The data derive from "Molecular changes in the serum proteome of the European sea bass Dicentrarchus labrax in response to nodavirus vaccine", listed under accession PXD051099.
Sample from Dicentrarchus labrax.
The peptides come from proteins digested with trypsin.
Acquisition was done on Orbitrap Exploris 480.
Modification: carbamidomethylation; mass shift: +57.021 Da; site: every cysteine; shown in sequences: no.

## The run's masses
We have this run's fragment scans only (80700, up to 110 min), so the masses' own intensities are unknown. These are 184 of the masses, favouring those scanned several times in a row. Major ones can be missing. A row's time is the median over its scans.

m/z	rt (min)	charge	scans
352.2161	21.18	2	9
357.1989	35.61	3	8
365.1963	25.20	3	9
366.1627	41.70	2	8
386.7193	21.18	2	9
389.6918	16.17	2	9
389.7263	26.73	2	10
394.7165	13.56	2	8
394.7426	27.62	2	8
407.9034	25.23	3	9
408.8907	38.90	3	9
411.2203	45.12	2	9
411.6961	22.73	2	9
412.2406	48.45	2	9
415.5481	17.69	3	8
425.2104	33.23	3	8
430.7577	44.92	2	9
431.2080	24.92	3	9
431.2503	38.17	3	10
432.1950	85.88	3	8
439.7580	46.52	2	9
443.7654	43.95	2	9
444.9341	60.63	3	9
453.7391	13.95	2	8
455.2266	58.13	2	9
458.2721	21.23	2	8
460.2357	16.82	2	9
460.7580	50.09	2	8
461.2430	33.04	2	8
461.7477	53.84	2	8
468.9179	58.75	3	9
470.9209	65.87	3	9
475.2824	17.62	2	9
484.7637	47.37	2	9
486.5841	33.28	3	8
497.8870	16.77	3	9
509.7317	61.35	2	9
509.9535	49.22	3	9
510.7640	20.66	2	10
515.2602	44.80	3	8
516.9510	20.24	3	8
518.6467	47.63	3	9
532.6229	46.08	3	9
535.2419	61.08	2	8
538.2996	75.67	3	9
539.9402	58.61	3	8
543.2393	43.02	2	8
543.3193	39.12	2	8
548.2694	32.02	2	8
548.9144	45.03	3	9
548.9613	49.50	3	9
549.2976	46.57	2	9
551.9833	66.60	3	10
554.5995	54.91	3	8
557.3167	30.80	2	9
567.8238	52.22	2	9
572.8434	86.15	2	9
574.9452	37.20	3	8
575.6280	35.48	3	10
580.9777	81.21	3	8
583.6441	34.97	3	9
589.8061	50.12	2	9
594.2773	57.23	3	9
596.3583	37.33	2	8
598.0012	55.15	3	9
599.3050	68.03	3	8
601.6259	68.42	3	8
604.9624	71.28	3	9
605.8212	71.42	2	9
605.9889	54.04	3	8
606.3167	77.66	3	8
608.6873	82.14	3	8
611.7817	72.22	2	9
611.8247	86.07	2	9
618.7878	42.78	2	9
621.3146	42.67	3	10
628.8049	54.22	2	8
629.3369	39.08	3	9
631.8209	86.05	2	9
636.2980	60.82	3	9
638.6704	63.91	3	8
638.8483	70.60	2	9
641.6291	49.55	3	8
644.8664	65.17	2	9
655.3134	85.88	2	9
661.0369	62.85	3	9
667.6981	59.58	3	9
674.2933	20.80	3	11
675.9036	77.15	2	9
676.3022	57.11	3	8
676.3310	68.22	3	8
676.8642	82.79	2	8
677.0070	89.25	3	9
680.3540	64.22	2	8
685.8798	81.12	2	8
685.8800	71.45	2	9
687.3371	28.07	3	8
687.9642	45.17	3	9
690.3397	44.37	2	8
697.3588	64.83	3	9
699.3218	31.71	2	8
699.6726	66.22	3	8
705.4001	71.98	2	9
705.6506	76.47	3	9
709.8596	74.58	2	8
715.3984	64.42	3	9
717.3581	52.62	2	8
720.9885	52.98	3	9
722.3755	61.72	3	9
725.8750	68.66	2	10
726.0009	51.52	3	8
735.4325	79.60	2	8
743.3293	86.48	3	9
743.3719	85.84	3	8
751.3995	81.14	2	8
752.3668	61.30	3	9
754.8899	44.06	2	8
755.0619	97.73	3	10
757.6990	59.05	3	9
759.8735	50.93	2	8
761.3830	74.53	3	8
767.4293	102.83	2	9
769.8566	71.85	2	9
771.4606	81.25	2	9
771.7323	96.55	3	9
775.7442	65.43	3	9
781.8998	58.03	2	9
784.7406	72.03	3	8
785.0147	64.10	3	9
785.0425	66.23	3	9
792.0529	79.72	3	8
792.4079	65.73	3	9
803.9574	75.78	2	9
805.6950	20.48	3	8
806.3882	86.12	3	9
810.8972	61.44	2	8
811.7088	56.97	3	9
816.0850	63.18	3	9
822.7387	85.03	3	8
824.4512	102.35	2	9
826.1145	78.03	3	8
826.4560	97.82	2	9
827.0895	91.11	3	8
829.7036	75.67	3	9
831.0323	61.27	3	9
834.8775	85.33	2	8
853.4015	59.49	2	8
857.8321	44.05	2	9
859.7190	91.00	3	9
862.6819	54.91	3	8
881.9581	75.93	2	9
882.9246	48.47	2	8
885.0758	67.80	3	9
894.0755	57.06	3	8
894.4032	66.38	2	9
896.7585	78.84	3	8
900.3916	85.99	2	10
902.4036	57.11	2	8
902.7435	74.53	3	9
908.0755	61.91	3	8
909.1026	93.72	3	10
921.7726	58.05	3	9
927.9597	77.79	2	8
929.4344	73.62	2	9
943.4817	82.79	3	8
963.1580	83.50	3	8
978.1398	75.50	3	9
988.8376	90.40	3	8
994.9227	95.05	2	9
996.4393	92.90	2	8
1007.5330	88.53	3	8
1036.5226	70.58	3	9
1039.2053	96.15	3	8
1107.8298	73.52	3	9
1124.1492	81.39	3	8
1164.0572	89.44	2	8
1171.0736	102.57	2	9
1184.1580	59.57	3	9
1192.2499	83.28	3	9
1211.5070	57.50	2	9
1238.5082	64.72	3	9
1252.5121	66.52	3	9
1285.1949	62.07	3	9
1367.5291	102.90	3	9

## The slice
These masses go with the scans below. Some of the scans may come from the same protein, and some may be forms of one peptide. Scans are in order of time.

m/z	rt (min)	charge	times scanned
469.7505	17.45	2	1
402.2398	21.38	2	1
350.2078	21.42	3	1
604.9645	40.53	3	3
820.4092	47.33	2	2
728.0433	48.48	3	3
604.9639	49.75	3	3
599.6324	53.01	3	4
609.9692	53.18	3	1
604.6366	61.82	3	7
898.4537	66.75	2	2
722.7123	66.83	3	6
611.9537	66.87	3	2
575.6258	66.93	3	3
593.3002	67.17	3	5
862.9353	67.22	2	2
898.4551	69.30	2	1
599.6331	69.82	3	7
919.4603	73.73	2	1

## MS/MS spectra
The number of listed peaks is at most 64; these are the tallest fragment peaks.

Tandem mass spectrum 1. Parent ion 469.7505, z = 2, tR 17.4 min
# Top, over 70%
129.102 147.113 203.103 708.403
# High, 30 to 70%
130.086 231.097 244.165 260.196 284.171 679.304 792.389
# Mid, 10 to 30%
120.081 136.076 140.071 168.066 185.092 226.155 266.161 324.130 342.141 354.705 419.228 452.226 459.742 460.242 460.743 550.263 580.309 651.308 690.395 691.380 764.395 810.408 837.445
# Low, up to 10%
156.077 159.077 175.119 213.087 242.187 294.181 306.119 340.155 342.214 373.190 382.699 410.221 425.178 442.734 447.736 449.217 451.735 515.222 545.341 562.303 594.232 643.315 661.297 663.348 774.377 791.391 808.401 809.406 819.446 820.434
Marked peaks: 147.113 y(1)+; 260.196 y(2)+; 545.341 y(4)+; 708.403 y(5)+; 354.705 y(5)++; 837.445 y(6)+; 419.228 y(6)++; 231.097 b(2)+; 550.263 b(4)+; 679.304 b(5)+; 340.155 b(5)++; 792.389 b(6)+; 129.102 y(1)-H2O+; 130.086 y(1)-NH3+; 242.187 y(2)-H2O+; 690.395 y(5)-H2O+; 691.380 y(5)-NH3+; 410.221 y(6)-H2O++; 213.087 b(2)-H2O+; 661.297 b(5)-H2O+; 774.377 b(6)-H2O+; 203.103 a(2)+; 651.308 a(5)+; 764.395 a(6)+; 460.743 parent-H2O++; 449.217 internal EYR; 136.076 Imm-Y
Possible sequences:
1. TEYRELK - 99%
Protein: Apolipoprotein A-I (LOC127362115, A0A8P4GDQ8)

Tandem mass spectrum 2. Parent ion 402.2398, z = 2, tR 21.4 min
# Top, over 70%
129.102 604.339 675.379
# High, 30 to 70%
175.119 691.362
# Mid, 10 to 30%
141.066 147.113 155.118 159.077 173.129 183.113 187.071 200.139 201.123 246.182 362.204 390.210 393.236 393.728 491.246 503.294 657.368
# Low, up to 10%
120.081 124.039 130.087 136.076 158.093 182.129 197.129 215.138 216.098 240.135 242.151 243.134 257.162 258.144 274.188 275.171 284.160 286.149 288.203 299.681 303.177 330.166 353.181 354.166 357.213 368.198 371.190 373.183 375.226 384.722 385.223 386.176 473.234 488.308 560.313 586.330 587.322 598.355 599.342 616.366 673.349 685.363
Marked peaks: 175.119 y(1)+; 303.177 y(2)+; 390.210 y(3)+; 503.294 y(4)+; 604.339 y(5)+; 675.379 y(6)+; 200.139 b(2)+; 158.093 y(1)-NH3+; 286.149 y(2)-NH3+; 373.183 y(3)-NH3+; 586.330 y(5)-H2O+; 657.368 y(6)-H2O+; 182.129 b(2)-H2O+; 183.113 b(2)-NH3+; 284.160 b(3)-NH3+; 242.151 b(5)-H2O++; 393.236 parent-H2O++; 393.728 parent-NH3++; 173.129 internal LS-CO; 197.129 internal TL-H2O; 201.123 internal LS; 215.138 internal TL; 216.098 internal SQ
Possible sequences:
1. KATLSQR - 99%
Protein: Apolipoprotein A-I (LOC127362115, A0A8P4GDQ8)

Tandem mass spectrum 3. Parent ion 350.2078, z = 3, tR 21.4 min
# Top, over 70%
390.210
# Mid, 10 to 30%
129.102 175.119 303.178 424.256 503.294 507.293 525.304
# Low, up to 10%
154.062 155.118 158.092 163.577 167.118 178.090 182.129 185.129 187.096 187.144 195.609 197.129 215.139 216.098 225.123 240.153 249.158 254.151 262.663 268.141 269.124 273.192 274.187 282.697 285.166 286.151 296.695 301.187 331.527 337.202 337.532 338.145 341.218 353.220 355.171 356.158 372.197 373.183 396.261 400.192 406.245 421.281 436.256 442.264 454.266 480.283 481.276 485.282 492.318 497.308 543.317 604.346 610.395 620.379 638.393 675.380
Marked peaks: 175.119 y(1)+; 303.178 y(2)+; 390.210 y(3)+; 195.609 y(3)++; 503.294 y(4)+; 604.346 y(5)+; 675.380 y(6)+; 442.264 b(4)+; 543.317 b(5)+; 158.092 y(1)-NH3+; 285.166 y(2)-H2O+; 286.151 y(2)-NH3+; 372.197 y(3)-H2O+; 373.183 y(3)-NH3+; 187.096 y(3)-NH3++; 485.282 y(4)-H2O+; 225.123 b(2)-H2O+; 353.220 b(3)-H2O+; 424.256 b(4)-H2O+; 525.304 b(5)-H2O+; 638.393 b(6)-H2O+; 215.139 a(2)+; 216.098 internal SQ; 301.187 internal KAT
Possible sequences:
1. ELKATLSQR selected as M+3 - 99%
Protein: Apolipoprotein A-I (LOC127362115, A0A8P4GDQ8)

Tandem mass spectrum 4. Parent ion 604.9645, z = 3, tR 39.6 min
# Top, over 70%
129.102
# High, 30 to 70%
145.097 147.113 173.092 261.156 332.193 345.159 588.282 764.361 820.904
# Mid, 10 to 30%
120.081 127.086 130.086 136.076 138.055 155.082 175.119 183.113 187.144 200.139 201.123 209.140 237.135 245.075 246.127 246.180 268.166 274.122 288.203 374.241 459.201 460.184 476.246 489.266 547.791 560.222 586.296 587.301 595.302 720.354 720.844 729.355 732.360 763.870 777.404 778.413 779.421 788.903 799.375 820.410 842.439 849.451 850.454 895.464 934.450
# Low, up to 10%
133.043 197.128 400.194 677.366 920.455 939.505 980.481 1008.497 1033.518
Marked peaks: 147.113 y(1)+; 246.180 y(2)+; 374.241 y(3)+; 489.266 y(4)+; 799.375 y(6)+; 400.194 y(6)++; 720.844 y(11)++; 764.361 y(12)++; 820.904 y(13)++; 173.092 b(2)+; 129.102 y(1)-H2O+; 130.086 y(1)-NH3+; 732.360 y(12)-CH4SO++; 788.903 y(13)-CH4SO++; 155.082 b(2)-H2O+; 268.166 b(3)-H2O+; 145.097 a(2)+; 136.076 Imm-Y
Possible sequences:
1. ATLSQRLEDM[Oxidation]YN[Deamidated]QVK - 95%
Protein: Apolipoprotein A-I (LOC127362115, A0A8P4GDQ8)

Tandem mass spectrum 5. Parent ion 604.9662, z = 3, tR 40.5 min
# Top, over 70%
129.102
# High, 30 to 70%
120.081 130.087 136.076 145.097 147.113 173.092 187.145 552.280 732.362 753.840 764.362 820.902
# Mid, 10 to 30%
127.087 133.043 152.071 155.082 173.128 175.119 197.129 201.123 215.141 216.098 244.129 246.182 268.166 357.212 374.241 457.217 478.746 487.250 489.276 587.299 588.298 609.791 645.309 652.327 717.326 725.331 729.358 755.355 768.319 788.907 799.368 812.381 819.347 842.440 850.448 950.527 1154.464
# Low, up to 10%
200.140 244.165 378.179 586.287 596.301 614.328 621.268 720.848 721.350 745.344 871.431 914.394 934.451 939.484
Same precursor as scan 4. Recurring here: that scan's b(2)+, y(1)+, y(2)+, y(3)+, y(6)+, y(11)++, y(12)++ and y(13)++.
Marked peaks: 147.113 y(1)+; 246.182 y(2)+; 374.241 y(3)+; 652.327 y(5)+; 799.368 y(6)+; 914.394 y(7)+; 720.848 y(11)++; 764.362 y(12)++; 820.902 y(13)++; 871.431 y(14)++; 173.092 b(2)+; 129.102 y(1)-H2O+; 130.087 y(1)-NH3+; 357.212 y(3)-NH3+; 732.362 y(12)-CH4SO++; 755.355 y(12)-H2O++; 788.907 y(13)-CH4SO++; 155.082 b(2)-H2O+; 268.166 b(3)-H2O+; 145.097 a(2)+; 173.128 internal LS-CO; 187.145 internal TL-CO; 197.129 internal TL-H2O; 201.123 internal LS; 215.141 internal TL; 216.098 internal SQ; 136.076 Imm-Y; 721.350 y(11)++ iso1
Possible sequences:
1. ATLSQRLEDM[Oxidation]YN[Deamidated]QVK - 95%
Protein: Apolipoprotein A-I (LOC127362115, A0A8P4GDQ8)

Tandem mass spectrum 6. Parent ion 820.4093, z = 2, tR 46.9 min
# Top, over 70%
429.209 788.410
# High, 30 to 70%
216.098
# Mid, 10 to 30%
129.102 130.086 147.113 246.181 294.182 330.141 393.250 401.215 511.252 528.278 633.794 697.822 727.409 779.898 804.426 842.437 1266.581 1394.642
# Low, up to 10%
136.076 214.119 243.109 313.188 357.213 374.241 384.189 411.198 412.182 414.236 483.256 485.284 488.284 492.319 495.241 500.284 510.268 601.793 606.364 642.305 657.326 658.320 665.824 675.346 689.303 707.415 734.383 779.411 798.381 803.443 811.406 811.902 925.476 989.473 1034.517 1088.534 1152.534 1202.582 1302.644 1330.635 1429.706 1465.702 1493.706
Against scan 4, this peptide measures about 173.07 Da lighter. Recurring here: that scan's y(1)+, y(2)+ and y(3)+.
Marked peaks: 147.113 y(1)+; 246.181 y(2)+; 374.241 y(3)+; 488.284 y(4)+; 798.381 y(6)+; 485.284 b(4)+; 727.409 b(6)+; 842.437 b(7)+; 989.473 b(8)+; 495.241 b(8)++; 1152.534 b(9)+; 1266.581 b(10)+; 633.794 b(10)++; 1394.642 b(11)+; 697.822 b(11)++; 1493.706 b(12)+; 129.102 y(1)-H2O+; 130.086 y(1)-NH3+; 357.213 y(3)-NH3+; 734.383 y(6)-CH4SO+; 925.476 b(8)-CH4SO+; 1088.534 b(9)-CH4SO+; 1202.582 b(10)-CH4SO+; 1330.635 b(11)-CH4SO+; 689.303 b(11)-NH3++; 1429.706 b(12)-CH4SO+; 788.410 parent-CH4SO++; 811.406 parent-H2O++; 811.902 parent-NH3++; 136.076 Imm-Y
Possible sequences:
1. LSQRLEDM[Oxidation]YNQVK - 99%
Protein: Apolipoprotein A-I (LOC127362115, A0A8P4GDQ8)

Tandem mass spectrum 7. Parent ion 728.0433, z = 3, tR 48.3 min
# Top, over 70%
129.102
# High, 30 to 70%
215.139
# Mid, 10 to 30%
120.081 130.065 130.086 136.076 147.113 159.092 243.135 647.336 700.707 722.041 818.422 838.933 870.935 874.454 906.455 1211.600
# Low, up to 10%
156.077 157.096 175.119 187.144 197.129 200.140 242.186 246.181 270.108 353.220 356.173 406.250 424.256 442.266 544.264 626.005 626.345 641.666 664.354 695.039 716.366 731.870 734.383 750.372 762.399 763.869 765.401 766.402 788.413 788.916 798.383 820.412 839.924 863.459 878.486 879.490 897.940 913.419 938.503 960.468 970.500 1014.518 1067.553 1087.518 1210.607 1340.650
Compared with scan 6, the neutral mass is about 542.30 Da heavier. Recurring here: that scan's y(1)+, y(2)+ and y(6)+. Shifted by that mass, divided by the ion's charge: scan 6's b(8)++ to 766.402 (b(13)++ here).
Marked peaks: 147.113 y(1)+; 246.181 y(2)+; 798.383 y(6)+; 913.419 y(7)+; 763.869 y(12)++; 820.412 y(13)++; 870.935 y(14)++; 906.455 y(15)++; 970.500 y(16)++; 647.336 y(16)+++; 243.135 b(2)+; 442.266 b(4)+; 766.402 b(13)++; 129.102 y(1)-H2O+; 130.086 y(1)-NH3+; 734.383 y(6)-CH4SO+; 731.870 y(12)-CH4SO++; 788.413 y(13)-CH4SO++; 838.933 y(14)-CH4SO++; 874.454 y(15)-CH4SO++; 897.940 y(15)-NH3++; 938.503 y(16)-CH4SO++; 353.220 b(3)-H2O+; 424.256 b(4)-H2O+; 960.468 b(16)-NH3++; 215.139 a(2)+; 722.041 parent-H2O+++; 200.140 internal KA; 242.186 internal LK; 136.076 Imm-Y; 788.916 y(13)-CH4SO++ iso1
Possible sequences:
1. ELKATLSQRLEDM[Oxidation]YNQVK - 99%
Protein: Apolipoprotein A-I (LOC127362115, A0A8P4GDQ8)
Another precursor seems to contribute: IEGSGMLTTTDSIK/2 at m/z 726.87, with 664.354 y(6)+; 765.401 y(7)+; 878.486 y(8)+; 1210.607 y(12)+

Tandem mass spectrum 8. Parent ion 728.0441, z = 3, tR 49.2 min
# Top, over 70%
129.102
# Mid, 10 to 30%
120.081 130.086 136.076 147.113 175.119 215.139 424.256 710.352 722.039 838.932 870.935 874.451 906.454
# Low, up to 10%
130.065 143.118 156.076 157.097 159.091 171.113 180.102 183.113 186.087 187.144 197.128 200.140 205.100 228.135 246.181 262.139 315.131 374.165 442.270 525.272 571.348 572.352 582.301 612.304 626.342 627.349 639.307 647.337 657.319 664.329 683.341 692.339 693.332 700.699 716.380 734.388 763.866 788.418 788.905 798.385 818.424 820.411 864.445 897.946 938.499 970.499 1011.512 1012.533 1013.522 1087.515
The same precursor as scan 7. The peaks in common include that scan's y(2)+, y(6)+, y(12)++, y(13)++, y(14)++, y(15)++, y(16)++ and y(16)+++.
Marked peaks: 147.113 y(1)+; 246.181 y(2)+; 798.385 y(6)+; 763.866 y(12)++; 820.411 y(13)++; 870.935 y(14)++; 906.454 y(15)++; 970.499 y(16)++; 647.337 y(16)+++; 442.270 b(4)+; 129.102 y(1)-H2O+; 130.086 y(1)-NH3+; 734.388 y(6)-CH4SO+; 838.932 y(14)-CH4SO++; 874.451 y(15)-CH4SO++; 897.946 y(15)-NH3++; 938.499 y(16)-CH4SO++; 424.256 b(4)-H2O+; 215.139 a(2)+; 722.039 parent-H2O+++; 136.076 Imm-Y
Possible sequences:
1. ELKATLSQRLEDM[Oxidation]YNQVK - 90%
Protein: Apolipoprotein A-I (LOC127362115, A0A8P4GDQ8)

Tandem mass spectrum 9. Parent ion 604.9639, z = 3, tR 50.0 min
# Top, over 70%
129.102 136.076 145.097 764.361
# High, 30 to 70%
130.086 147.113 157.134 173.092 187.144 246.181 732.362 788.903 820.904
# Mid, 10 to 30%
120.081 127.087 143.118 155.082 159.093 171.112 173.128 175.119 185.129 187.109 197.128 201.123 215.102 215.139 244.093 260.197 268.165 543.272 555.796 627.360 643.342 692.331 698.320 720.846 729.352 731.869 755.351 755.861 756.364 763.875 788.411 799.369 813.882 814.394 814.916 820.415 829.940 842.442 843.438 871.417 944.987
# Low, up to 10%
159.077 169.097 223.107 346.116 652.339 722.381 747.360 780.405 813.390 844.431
Marked peaks: 147.113 y(1)+; 246.181 y(2)+; 652.339 y(5)+; 799.369 y(6)+; 720.846 y(11)++; 764.361 y(12)++; 820.904 y(13)++; 871.417 y(14)++; 173.092 b(2)+; 129.102 y(1)-H2O+; 130.086 y(1)-NH3+; 732.362 y(12)-CH4SO++; 755.351 y(12)-H2O++; 788.903 y(13)-CH4SO++; 155.082 b(2)-H2O+; 268.165 b(3)-H2O+; 145.097 a(2)+; 173.128 internal LS-CO; 187.144 internal TL-CO; 197.128 internal TL-H2O; 201.123 internal LS; 215.139 internal TL; 244.093 internal N[Deamidated]Q; 136.076 Imm-Y
Possible sequences:
1. ATLSQRLEDM[Oxidation]YN[Deamidated]QVK - 20%
2. ATLSQRLEDM[Oxidation]YNQ[Deamidated]VK - 15%
Protein: Apolipoprotein A-I (LOC127362115, A0A8P4GDQ8), if the peptide is right

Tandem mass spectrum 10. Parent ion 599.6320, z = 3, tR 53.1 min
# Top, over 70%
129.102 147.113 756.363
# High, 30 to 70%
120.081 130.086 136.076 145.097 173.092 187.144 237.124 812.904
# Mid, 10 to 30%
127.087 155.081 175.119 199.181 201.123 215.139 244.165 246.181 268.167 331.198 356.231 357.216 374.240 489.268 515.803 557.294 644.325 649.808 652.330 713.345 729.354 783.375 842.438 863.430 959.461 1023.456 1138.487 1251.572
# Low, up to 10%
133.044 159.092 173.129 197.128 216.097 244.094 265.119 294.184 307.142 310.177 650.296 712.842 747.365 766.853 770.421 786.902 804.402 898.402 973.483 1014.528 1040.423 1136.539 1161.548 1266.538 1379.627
Relative to scan 4, the neutral mass is about 16.00 Da lighter. The peaks in common include that scan's b(2)+, y(1)+, y(2)+, y(3)+ and y(4)+. Shifted by that mass, divided by the ion's charge: that scan's y(6)+ to 783.375, y(11)++ to 712.842, y(12)++ to 756.363, y(13)++ to 812.904.
Marked peaks: 147.113 y(1)+; 246.181 y(2)+; 374.240 y(3)+; 489.268 y(4)+; 652.330 y(5)+; 783.375 y(6)+; 898.402 y(7)+; 712.842 y(11)++; 756.363 y(12)++; 812.904 y(13)++; 863.430 y(14)++; 173.092 b(2)+; 1014.528 b(9)+; 129.102 y(1)-H2O+; 130.086 y(1)-NH3+; 356.231 y(3)-H2O+; 357.216 y(3)-NH3+; 155.081 b(2)-H2O+; 268.167 b(3)-H2O+; 145.097 a(2)+; 173.129 internal LS-CO; 187.144 internal TL-CO; 197.128 internal TL-H2O; 201.123 internal LS; 215.139 internal TL; 216.097 internal SQ; 244.094 internal N[Deamidated]Q; 136.076 Imm-Y; 713.345 y(11)++ iso1
Possible sequences:
1. ATLSQRLEDMYN[Deamidated]QVK - 99%
Protein: Apolipoprotein A-I (LOC127362115, A0A8P4GDQ8)

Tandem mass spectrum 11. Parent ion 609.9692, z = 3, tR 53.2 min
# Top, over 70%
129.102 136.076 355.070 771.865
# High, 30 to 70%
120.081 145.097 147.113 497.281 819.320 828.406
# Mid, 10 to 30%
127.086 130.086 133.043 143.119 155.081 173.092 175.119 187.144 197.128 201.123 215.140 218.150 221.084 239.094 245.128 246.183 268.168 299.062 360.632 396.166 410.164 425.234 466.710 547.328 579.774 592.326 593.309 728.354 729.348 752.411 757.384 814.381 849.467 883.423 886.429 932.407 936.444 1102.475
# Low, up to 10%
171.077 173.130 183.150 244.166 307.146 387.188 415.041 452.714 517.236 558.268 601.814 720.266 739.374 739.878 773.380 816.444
Marked peaks: 147.113 y(1)+; 246.183 y(2)+; 814.381 y(6)+; 728.354 y(11)++; 771.865 y(12)++; 828.406 y(13)++; 173.092 b(2)+; 129.102 y(1)-H2O+; 130.086 y(1)-NH3+; 155.081 b(2)-H2O+; 268.168 b(3)-H2O+; 145.097 a(2)+; 136.076 Imm-Y
Possible sequences:
1. ATLSQRLEDM[Dioxidation]YNQVK - 40%
Protein: Apolipoprotein A-I (LOC127362115, A0A8P4GDQ8), if the peptide is right

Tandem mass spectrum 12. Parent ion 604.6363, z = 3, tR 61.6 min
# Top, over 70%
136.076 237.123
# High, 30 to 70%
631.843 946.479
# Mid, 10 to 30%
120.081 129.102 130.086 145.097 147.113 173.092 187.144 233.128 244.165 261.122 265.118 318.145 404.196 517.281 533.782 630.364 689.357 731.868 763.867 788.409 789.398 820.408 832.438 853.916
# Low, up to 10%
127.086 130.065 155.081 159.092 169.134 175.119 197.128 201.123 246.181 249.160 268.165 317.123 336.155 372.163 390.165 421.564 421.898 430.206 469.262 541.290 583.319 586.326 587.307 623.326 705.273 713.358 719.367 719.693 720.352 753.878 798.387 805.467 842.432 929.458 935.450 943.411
Compared with scan 4, the neutral mass is about 0.98 Da lighter. Shared peaks include scan 4's b(2)+, y(1)+ and y(2)+. Moved by the same mass, divided by the ion's charge: scan 4's y(6)+ to 798.387, y(11)++ to 720.352, y(12)++ to 763.867, y(13)++ to 820.408.
Marked peaks: 147.113 y(1)+; 246.181 y(2)+; 798.387 y(6)+; 720.352 y(11)++; 763.867 y(12)++; 820.408 y(13)++; 173.092 b(2)+; 129.102 y(1)-H2O+; 130.086 y(1)-NH3+; 731.868 y(12)-CH4SO++; 788.409 y(13)-CH4SO++; 155.081 b(2)-H2O+; 268.165 b(3)-H2O+; 145.097 a(2)+; 136.076 Imm-Y
Possible sequences:
1. ATLSQRLEDM[Oxidation]YNQVK - 90%
Protein: Apolipoprotein A-I (LOC127362115, A0A8P4GDQ8)

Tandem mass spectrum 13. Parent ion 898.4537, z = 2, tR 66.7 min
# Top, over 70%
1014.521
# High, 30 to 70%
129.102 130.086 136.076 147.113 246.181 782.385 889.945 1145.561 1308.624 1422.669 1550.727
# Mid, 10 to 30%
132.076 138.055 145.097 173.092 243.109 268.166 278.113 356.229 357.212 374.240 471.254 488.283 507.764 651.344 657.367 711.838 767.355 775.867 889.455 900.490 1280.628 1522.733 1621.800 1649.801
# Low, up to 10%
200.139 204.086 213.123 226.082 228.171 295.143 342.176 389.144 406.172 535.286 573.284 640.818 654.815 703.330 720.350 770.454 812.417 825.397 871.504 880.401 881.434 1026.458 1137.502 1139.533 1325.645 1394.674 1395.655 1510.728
Compared with scan 10, the neutral mass is about 0.98 Da lighter. The peaks in common include scan 10's b(2)+, b(9)+, y(1)+, y(2)+ and y(3)+. Shifted by that mass, divided by the ion's charge: scan 10's y(4)+ to 488.283, y(5)+ to 651.344, y(6)+ to 782.385, y(13)++ to 812.417.
Marked peaks: 147.113 y(1)+; 246.181 y(2)+; 374.240 y(3)+; 488.283 y(4)+; 651.344 y(5)+; 782.385 y(6)+; 1026.458 y(8)+; 1139.533 y(9)+; 1510.728 y(12)+; 812.417 y(13)++; 173.092 b(2)+; 657.367 b(6)+; 770.454 b(7)+; 1014.521 b(9)+; 507.764 b(9)++; 1145.561 b(10)+; 573.284 b(10)++; 1308.624 b(11)+; 654.815 b(11)++; 1422.669 b(12)+; 711.838 b(12)++; 1550.727 b(13)+; 775.867 b(13)++; 1649.801 b(14)+; 825.397 b(14)++; 129.102 y(1)-H2O+; 130.086 y(1)-NH3+; 228.171 y(2)-H2O+; 356.229 y(3)-H2O+; 357.212 y(3)-NH3+; 471.254 y(4)-NH3+; 268.166 b(3)-H2O+; 703.330 b(12)-NH3++; 767.355 b(13)-NH3++; 145.097 a(2)+; 1280.628 a(11)+; 1394.674 a(12)+; 1522.733 a(13)+; 1621.800 a(14)+; 889.455 parent-H2O++; 889.945 parent-NH3++; 243.109 internal NQ; 278.113 internal YN; 342.176 internal NQV; 406.172 internal YNQ; 136.076 Imm-Y
Possible sequences:
1. ATLSQRLEDMYNQVK - 99%
Protein: Apolipoprotein A-I (LOC127362115, A0A8P4GDQ8)

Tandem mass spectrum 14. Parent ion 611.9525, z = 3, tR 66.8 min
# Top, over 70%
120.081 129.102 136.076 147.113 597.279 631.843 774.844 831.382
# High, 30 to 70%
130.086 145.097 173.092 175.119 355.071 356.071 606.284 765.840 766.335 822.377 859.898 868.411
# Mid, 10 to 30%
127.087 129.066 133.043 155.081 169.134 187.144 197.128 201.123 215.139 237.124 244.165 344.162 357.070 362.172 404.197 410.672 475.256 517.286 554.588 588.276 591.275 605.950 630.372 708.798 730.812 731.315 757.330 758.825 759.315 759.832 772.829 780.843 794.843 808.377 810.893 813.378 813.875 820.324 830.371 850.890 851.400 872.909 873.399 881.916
Marked peaks: none
Possible sequences: unassigned

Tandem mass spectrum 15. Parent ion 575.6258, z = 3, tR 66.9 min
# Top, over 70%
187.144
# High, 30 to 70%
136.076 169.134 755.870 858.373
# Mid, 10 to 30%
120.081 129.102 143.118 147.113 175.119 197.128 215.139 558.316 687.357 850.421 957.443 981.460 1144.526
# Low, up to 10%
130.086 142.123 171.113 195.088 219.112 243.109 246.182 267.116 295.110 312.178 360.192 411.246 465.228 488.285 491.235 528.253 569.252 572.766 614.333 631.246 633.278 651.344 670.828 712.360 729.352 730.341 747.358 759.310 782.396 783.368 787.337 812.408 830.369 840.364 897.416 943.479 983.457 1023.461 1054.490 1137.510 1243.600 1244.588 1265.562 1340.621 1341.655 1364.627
Compared with scan 13, the neutral mass is about 71.04 Da lighter. Shared peaks include that scan's y(1)+, y(2)+, y(4)+, y(5)+, y(6)+ and y(13)++. Shifted by that mass: scan 13's b(9)+ to 943.479 (b(8)+ here).
Marked peaks: 147.113 y(1)+; 246.182 y(2)+; 488.285 y(4)+; 651.344 y(5)+; 782.396 y(6)+; 897.416 y(7)+; 712.360 y(11)++; 755.870 y(12)++; 812.408 y(13)++; 215.139 b(2)+; 943.479 b(8)+; 129.102 y(1)-H2O+; 130.086 y(1)-NH3+; 747.358 y(12)-NH3++; 197.128 b(2)-H2O+; 187.144 a(2)+; 243.109 internal NQ; 267.116 internal MY-CO; 295.110 internal MY; 136.076 Imm-Y
Possible sequences:
1. TLSQRLEDMYNQVK - 99%
Protein: Apolipoprotein A-I (LOC127362115, A0A8P4GDQ8)

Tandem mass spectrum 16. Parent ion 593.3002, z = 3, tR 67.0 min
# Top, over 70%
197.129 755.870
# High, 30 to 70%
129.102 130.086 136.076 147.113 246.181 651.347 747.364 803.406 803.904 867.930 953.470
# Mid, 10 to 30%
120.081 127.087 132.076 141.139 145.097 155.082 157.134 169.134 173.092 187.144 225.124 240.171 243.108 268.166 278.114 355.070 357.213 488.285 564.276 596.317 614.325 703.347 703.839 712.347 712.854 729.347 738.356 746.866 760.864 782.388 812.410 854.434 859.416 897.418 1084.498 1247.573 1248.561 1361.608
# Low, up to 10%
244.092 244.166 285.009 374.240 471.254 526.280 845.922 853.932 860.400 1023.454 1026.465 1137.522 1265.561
Against scan 13, this peptide measures about 18.01 Da lighter. Recurring here: that scan's b(2)+, y(1)+, y(2)+, y(3)+, y(4)+, y(5)+, y(6)+ and y(8)+. Moved by the same mass, divided by the ion's charge: scan 13's b(10)++ to 564.276, y(13)++ to 803.406.
Marked peaks: 147.113 y(1)+; 246.181 y(2)+; 374.240 y(3)+; 488.285 y(4)+; 651.347 y(5)+; 782.388 y(6)+; 897.418 y(7)+; 1026.465 y(8)+; 712.347 y(11)++; 746.866 y(12)++; 803.406 y(13)++; 853.932 y(14)++; 173.092 b(2)+; 564.276 b(10)++; 129.102 y(1)-H2O+; 130.086 y(1)-NH3+; 357.213 y(3)-NH3+; 471.254 y(4)-NH3+; 703.347 y(11)-H2O++; 703.839 y(11)-NH3++; 738.356 y(12)-NH3++; 155.082 b(2)-H2O+; 268.166 b(3)-H2O+; 145.097 a(2)+; 136.076 Imm-Y; 712.854 y(11)++ iso1; 747.364 y(12)++ iso1; 803.904 y(13)++ iso1
Possible sequences:
1. ATLS[Dehydrated]QRLEDMYNQVK - 55%
2. ATLSQRLE[Dehydrated]DMYNQVK - 15%
3. AT[Dehydrated]LSQRLEDMYNQVK - 5%
Protein: Apolipoprotein A-I (LOC127362115, A0A8P4GDQ8), if the peptide is right

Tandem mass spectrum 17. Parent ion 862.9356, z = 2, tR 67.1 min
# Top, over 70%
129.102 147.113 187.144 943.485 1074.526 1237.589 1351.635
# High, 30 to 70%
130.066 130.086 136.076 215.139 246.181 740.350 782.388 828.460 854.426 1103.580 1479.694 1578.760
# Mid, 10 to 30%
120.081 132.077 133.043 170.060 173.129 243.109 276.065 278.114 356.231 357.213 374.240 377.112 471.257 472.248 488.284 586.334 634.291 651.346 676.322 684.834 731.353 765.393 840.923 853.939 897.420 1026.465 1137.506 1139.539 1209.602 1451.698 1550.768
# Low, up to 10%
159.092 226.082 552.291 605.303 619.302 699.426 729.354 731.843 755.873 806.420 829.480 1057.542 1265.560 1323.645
Same neutral mass as scan 15, in a different charge state and at about the same time. Shared peaks include that scan's b(8)+, y(1)+, y(2)+, y(4)+, y(5)+, y(6)+, y(7)+ and y(12)++.
Marked peaks: 147.113 y(1)+; 246.181 y(2)+; 374.240 y(3)+; 488.284 y(4)+; 651.346 y(5)+; 782.388 y(6)+; 897.420 y(7)+; 1026.465 y(8)+; 1139.539 y(9)+; 755.873 y(12)++; 215.139 b(2)+; 586.334 b(5)+; 828.460 b(7)+; 943.485 b(8)+; 472.248 b(8)++; 1074.526 b(9)+; 1237.589 b(10)+; 619.302 b(10)++; 1351.635 b(11)+; 676.322 b(11)++; 1479.694 b(12)+; 740.350 b(12)++; 1578.760 b(13)+; 129.102 y(1)-H2O+; 130.086 y(1)-NH3+; 356.231 y(3)-H2O+; 357.213 y(3)-NH3+; 471.257 y(4)-NH3+; 731.353 b(12)-H2O++; 731.843 b(12)-NH3++; 187.144 a(2)+; 1209.602 a(10)+; 1323.645 a(11)+; 1451.698 a(12)+; 1550.768 a(13)+; 853.939 parent-H2O++; 854.426 parent-NH3++; 243.109 internal NQ; 278.114 internal YN; 136.076 Imm-Y
Possible sequences:
1. TLSQRLEDMYNQVK - 99%
Protein: Apolipoprotein A-I (LOC127362115, A0A8P4GDQ8)

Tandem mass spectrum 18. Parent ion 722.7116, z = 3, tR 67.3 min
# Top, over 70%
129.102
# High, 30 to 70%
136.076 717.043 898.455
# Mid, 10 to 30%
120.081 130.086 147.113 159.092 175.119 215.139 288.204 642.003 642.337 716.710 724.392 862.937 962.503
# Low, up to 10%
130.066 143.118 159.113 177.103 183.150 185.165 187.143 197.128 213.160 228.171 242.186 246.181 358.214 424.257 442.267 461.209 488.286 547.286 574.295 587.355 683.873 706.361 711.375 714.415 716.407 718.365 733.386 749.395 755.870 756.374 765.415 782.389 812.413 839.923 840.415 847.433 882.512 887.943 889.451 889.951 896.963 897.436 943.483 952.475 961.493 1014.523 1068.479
Compared with scan 7, the neutral mass is about 16.00 Da lighter. Shared peaks include scan 7's b(4)+, y(1)+ and y(2)+. Moved by the same mass, divided by the ion's charge: that scan's y(6)+ to 782.389, y(12)++ to 755.870, y(13)++ to 812.413, y(14)++ to 862.937, y(15)++ to 898.455.
Marked peaks: 147.113 y(1)+; 246.181 y(2)+; 488.286 y(4)+; 782.389 y(6)+; 755.870 y(12)++; 812.413 y(13)++; 862.937 y(14)++; 898.455 y(15)++; 962.503 y(16)++; 642.003 y(16)+++; 442.267 b(4)+; 839.923 b(14)++; 129.102 y(1)-H2O+; 130.086 y(1)-NH3+; 228.171 y(2)-H2O+; 889.451 y(15)-H2O++; 424.257 b(4)-H2O+; 683.873 b(12)-H2O++; 749.395 b(13)-H2O++; 887.943 b(15)-H2O++; 215.139 a(2)+; 716.710 parent-H2O+++; 717.043 parent-NH3+++; 242.186 internal LK; 136.076 Imm-Y; 642.337 y(16)+++ iso1; 756.374 y(12)++ iso1; 889.951 y(15)-H2O++ iso1
Possible sequences:
1. ELKATLSQRLEDMYNQVK - 99%
Protein: Apolipoprotein A-I (LOC127362115, A0A8P4GDQ8)

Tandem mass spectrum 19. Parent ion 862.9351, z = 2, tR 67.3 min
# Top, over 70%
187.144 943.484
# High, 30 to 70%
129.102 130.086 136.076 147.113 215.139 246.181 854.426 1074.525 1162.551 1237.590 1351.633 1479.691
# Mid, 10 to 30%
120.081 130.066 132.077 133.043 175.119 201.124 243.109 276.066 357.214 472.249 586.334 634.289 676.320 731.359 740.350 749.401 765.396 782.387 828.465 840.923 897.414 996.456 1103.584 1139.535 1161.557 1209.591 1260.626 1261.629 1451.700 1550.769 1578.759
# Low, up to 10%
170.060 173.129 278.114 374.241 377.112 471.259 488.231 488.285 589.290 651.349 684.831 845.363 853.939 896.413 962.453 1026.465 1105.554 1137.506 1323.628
Same neutral mass as scan 15, at another charge and at about the same time. The peaks in common include scan 15's b(2)+, b(8)+, y(1)+, y(2)+, y(4)+, y(5)+, y(6)+ and y(7)+.
Marked peaks: 147.113 y(1)+; 246.181 y(2)+; 374.241 y(3)+; 488.285 y(4)+; 651.349 y(5)+; 782.387 y(6)+; 897.414 y(7)+; 1026.465 y(8)+; 1139.535 y(9)+; 215.139 b(2)+; 586.334 b(5)+; 828.465 b(7)+; 943.484 b(8)+; 472.249 b(8)++; 1074.525 b(9)+; 1237.590 b(10)+; 1351.633 b(11)+; 676.320 b(11)++; 1479.691 b(12)+; 740.350 b(12)++; 1578.759 b(13)+; 129.102 y(1)-H2O+; 130.086 y(1)-NH3+; 357.214 y(3)-NH3+; 471.259 y(4)-NH3+; 187.144 a(2)+; 1209.591 a(10)+; 1451.700 a(12)+; 1550.769 a(13)+; 853.939 parent-H2O++; 854.426 parent-NH3++; 173.129 internal LS-CO; 201.124 internal LS; 243.109 internal NQ; 278.114 internal YN; 136.076 Imm-Y
Possible sequences:
1. TLSQRLEDMYNQVK - 99%
Protein: Apolipoprotein A-I (LOC127362115, A0A8P4GDQ8)

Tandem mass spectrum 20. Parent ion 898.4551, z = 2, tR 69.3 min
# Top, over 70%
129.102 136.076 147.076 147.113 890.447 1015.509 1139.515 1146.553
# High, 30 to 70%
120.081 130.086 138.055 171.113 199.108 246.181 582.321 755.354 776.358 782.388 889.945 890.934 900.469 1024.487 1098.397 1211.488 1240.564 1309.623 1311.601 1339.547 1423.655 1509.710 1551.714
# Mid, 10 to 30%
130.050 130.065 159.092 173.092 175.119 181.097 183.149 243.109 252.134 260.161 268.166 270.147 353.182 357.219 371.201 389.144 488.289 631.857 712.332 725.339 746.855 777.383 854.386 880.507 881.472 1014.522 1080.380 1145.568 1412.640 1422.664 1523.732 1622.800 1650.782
The same precursor as scan 13, but 3 min later. Recurring here: scan 13's b(2)+, b(9)+, b(10)+, b(12)+, y(1)+, y(2)+ and y(6)+.
Marked peaks: 147.113 y(1)+; 246.181 y(2)+; 782.388 y(6)+; 173.092 b(2)+; 1014.522 b(9)+; 1145.568 b(10)+; 1422.664 b(12)+; 129.102 y(1)-H2O+; 130.086 y(1)-NH3+; 268.166 b(3)-H2O+; 889.945 parent-NH3++; 136.076 Imm-Y
Possible sequences:
1. ATLSQRLEDMYNQVK - 99%
Protein: Apolipoprotein A-I (LOC127362115, A0A8P4GDQ8)

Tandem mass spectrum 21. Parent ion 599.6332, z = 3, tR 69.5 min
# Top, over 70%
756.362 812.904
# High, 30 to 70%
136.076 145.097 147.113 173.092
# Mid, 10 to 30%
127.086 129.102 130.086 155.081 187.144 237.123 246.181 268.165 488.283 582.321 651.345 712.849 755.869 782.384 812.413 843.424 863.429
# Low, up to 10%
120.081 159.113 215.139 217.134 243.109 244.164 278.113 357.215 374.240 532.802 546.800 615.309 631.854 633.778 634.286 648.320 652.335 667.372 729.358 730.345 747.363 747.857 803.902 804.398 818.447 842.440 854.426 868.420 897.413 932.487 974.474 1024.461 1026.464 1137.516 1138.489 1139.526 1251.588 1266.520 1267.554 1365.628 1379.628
Same precursor as scan 10, but 16 min later. A modification may sit on another residue here, which would move the fragments between the two sites. The peaks in common include scan 10's b(2)+, y(1)+, y(2)+, y(3)+, y(11)++, y(12)++, y(13)++ and y(14)++.
Marked peaks: 147.113 y(1)+; 246.181 y(2)+; 374.240 y(3)+; 488.283 y(4)+; 651.345 y(5)+; 782.384 y(6)+; 897.413 y(7)+; 1026.464 y(8)+; 648.320 y(10)++; 712.849 y(11)++; 756.362 y(12)++; 812.904 y(13)++; 863.429 y(14)++; 173.092 b(2)+; 129.102 y(1)-H2O+; 130.086 y(1)-NH3+; 357.215 y(3)-NH3+; 747.363 y(12)-H2O++; 803.902 y(13)-H2O++; 804.398 y(13)-NH3++; 854.426 y(14)-H2O++; 155.081 b(2)-H2O+; 268.165 b(3)-H2O+; 145.097 a(2)+; 187.144 internal TL-CO; 215.139 internal TL; 243.109 internal NQ; 278.113 internal YN; 136.076 Imm-Y
Possible sequences:
1. ATLSQ[Deamidated]RLEDMYNQVK - 98%
Protein: Apolipoprotein A-I (LOC127362115, A0A8P4GDQ8)

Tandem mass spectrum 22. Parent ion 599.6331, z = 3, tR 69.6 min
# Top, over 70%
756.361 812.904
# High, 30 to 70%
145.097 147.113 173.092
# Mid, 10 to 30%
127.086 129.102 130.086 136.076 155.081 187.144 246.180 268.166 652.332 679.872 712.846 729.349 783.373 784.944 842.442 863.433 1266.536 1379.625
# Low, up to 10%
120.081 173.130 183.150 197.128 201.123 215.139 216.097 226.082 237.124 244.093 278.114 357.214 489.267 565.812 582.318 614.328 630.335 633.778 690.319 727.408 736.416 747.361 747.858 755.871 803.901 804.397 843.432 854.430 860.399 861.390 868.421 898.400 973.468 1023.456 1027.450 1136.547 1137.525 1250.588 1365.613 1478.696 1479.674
The same precursor as scan 21 and at about the same time. A modification may sit on another residue here, which would move the fragments between the two sites. Shared peaks include scan 21's b(2)+, y(1)+, y(2)+, y(11)++, y(12)++, y(13)++ and y(14)++.
Marked peaks: 147.113 y(1)+; 246.180 y(2)+; 489.267 y(4)+; 652.332 y(5)+; 783.373 y(6)+; 898.400 y(7)+; 1027.450 y(8)+; 712.846 y(11)++; 756.361 y(12)++; 812.904 y(13)++; 863.433 y(14)++; 173.092 b(2)+; 129.102 y(1)-H2O+; 130.086 y(1)-NH3+; 357.214 y(3)-NH3+; 747.361 y(12)-H2O++; 803.901 y(13)-H2O++; 804.397 y(13)-NH3++; 854.430 y(14)-H2O++; 155.081 b(2)-H2O+; 268.166 b(3)-H2O+; 145.097 a(2)+; 173.130 internal LS-CO; 187.144 internal TL-CO; 197.128 internal TL-H2O; 201.123 internal LS; 215.139 internal TL; 216.097 internal SQ; 244.093 internal N[Deamidated]Q; 136.076 Imm-Y; 747.858 y(12)-H2O++ iso1
Possible sequences:
1. ATLSQRLEDMYN[Deamidated]QVK - 65%
2. ATLSQRLEDMYNQ[Deamidated]VK - 35%
Protein: Apolipoprotein A-I (LOC127362115, A0A8P4GDQ8)

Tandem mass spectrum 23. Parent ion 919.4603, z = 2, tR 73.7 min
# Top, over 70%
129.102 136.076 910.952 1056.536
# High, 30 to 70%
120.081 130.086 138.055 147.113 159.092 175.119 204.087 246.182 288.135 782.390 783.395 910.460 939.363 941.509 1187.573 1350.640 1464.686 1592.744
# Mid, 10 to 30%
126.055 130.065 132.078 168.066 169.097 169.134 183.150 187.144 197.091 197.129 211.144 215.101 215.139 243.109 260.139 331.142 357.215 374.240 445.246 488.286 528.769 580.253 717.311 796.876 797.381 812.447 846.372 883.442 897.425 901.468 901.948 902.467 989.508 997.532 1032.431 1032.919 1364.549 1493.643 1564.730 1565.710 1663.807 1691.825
Against scan 20, this peptide measures about 42.01 Da heavier. Recurring here: scan 20's y(1)+, y(2)+ and y(6)+. Shifted by that mass: scan 20's b(2)+ to 215.101, b(9)+ to 1056.536, b(10)+ to 1187.573, b(12)+ to 1464.686.
Marked peaks: 147.113 y(1)+; 246.182 y(2)+; 374.240 y(3)+; 488.286 y(4)+; 782.390 y(6)+; 897.425 y(7)+; 215.101 b(2)+; 941.509 b(8)+; 1056.536 b(9)+; 528.769 b(9)++; 1187.573 b(10)+; 1350.640 b(11)+; 1464.686 b(12)+; 1592.744 b(13)+; 796.876 b(13)++; 1691.825 b(14)+; 129.102 y(1)-H2O+; 130.086 y(1)-NH3+; 357.215 y(3)-NH3+; 197.091 b(2)-H2O+; 1663.807 a(14)+; 910.460 parent-H2O++; 910.952 parent-NH3++; 187.144 internal TL-CO; 197.129 internal TL-H2O; 215.139 internal TL; 243.109 internal NQ; 136.076 Imm-Y; 797.381 b(13)++ iso1
Possible sequences:
1. [Acetyl]-ATLSQRLEDMYNQVK - 70%
Protein: Apolipoprotein A-I (LOC127362115, A0A8P4GDQ8), if the peptide is right

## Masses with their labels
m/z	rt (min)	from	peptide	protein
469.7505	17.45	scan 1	TEYRELK	Apolipoprotein A-I (A0A8P4GDQ8)
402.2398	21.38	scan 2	KATLSQR	Apolipoprotein A-I (A0A8P4GDQ8)
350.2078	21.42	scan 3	ELKATLSQR selected as M+3	Apolipoprotein A-I (A0A8P4GDQ8)
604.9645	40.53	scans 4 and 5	ATLSQRLEDM[Oxidation]YN[Deamidated]QVK	Apolipoprotein A-I (A0A8P4GDQ8)
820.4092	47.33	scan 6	LSQRLEDM[Oxidation]YNQVK	Apolipoprotein A-I (A0A8P4GDQ8)
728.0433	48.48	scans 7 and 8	ELKATLSQRLEDM[Oxidation]YNQVK	Apolipoprotein A-I (A0A8P4GDQ8)
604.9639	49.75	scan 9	ATLSQRLEDM[Oxidation]YN[Deamidated]QVK (only a guess)	Apolipoprotein A-I (A0A8P4GDQ8), if the peptide is right
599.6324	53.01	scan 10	ATLSQRLEDMYN[Deamidated]QVK	Apolipoprotein A-I (A0A8P4GDQ8)
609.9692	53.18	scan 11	ATLSQRLEDM[Dioxidation]YNQVK (only a guess)	Apolipoprotein A-I (A0A8P4GDQ8), if the peptide is right
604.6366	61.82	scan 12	ATLSQRLEDM[Oxidation]YNQVK	Apolipoprotein A-I (A0A8P4GDQ8)
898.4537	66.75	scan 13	ATLSQRLEDMYNQVK	Apolipoprotein A-I (A0A8P4GDQ8)
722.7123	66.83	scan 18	ELKATLSQRLEDMYNQVK	Apolipoprotein A-I (A0A8P4GDQ8)
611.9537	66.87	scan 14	unassigned	-
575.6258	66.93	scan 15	TLSQRLEDMYNQVK	Apolipoprotein A-I (A0A8P4GDQ8)
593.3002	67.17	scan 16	ATLS[Dehydrated]QRLEDMYNQVK (uncertain)	Apolipoprotein A-I (A0A8P4GDQ8), if the peptide is right
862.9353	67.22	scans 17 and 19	TLSQRLEDMYNQVK	Apolipoprotein A-I (A0A8P4GDQ8)
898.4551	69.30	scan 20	ATLSQRLEDMYNQVK	Apolipoprotein A-I (A0A8P4GDQ8)
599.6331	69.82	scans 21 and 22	ATLSQ[Deamidated]RLEDMYNQVK	Apolipoprotein A-I (A0A8P4GDQ8)
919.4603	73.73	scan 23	[Acetyl]-ATLSQRLEDMYNQVK (uncertain)	Apolipoprotein A-I (A0A8P4GDQ8), if the peptide is right

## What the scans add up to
- Scans 1, 2, 3, 4, 5, 6, 7, 8, 10, 12, 13, 15, 17, 18, 19, 20, 21 and 22: 7 peptides of Apolipoprotein A-I (LOC127362115, A0A8P4GDQ8). These scans cover residues 57-78 of its 263 residues. Scans 9, 11, 16 and 23 may belong here too.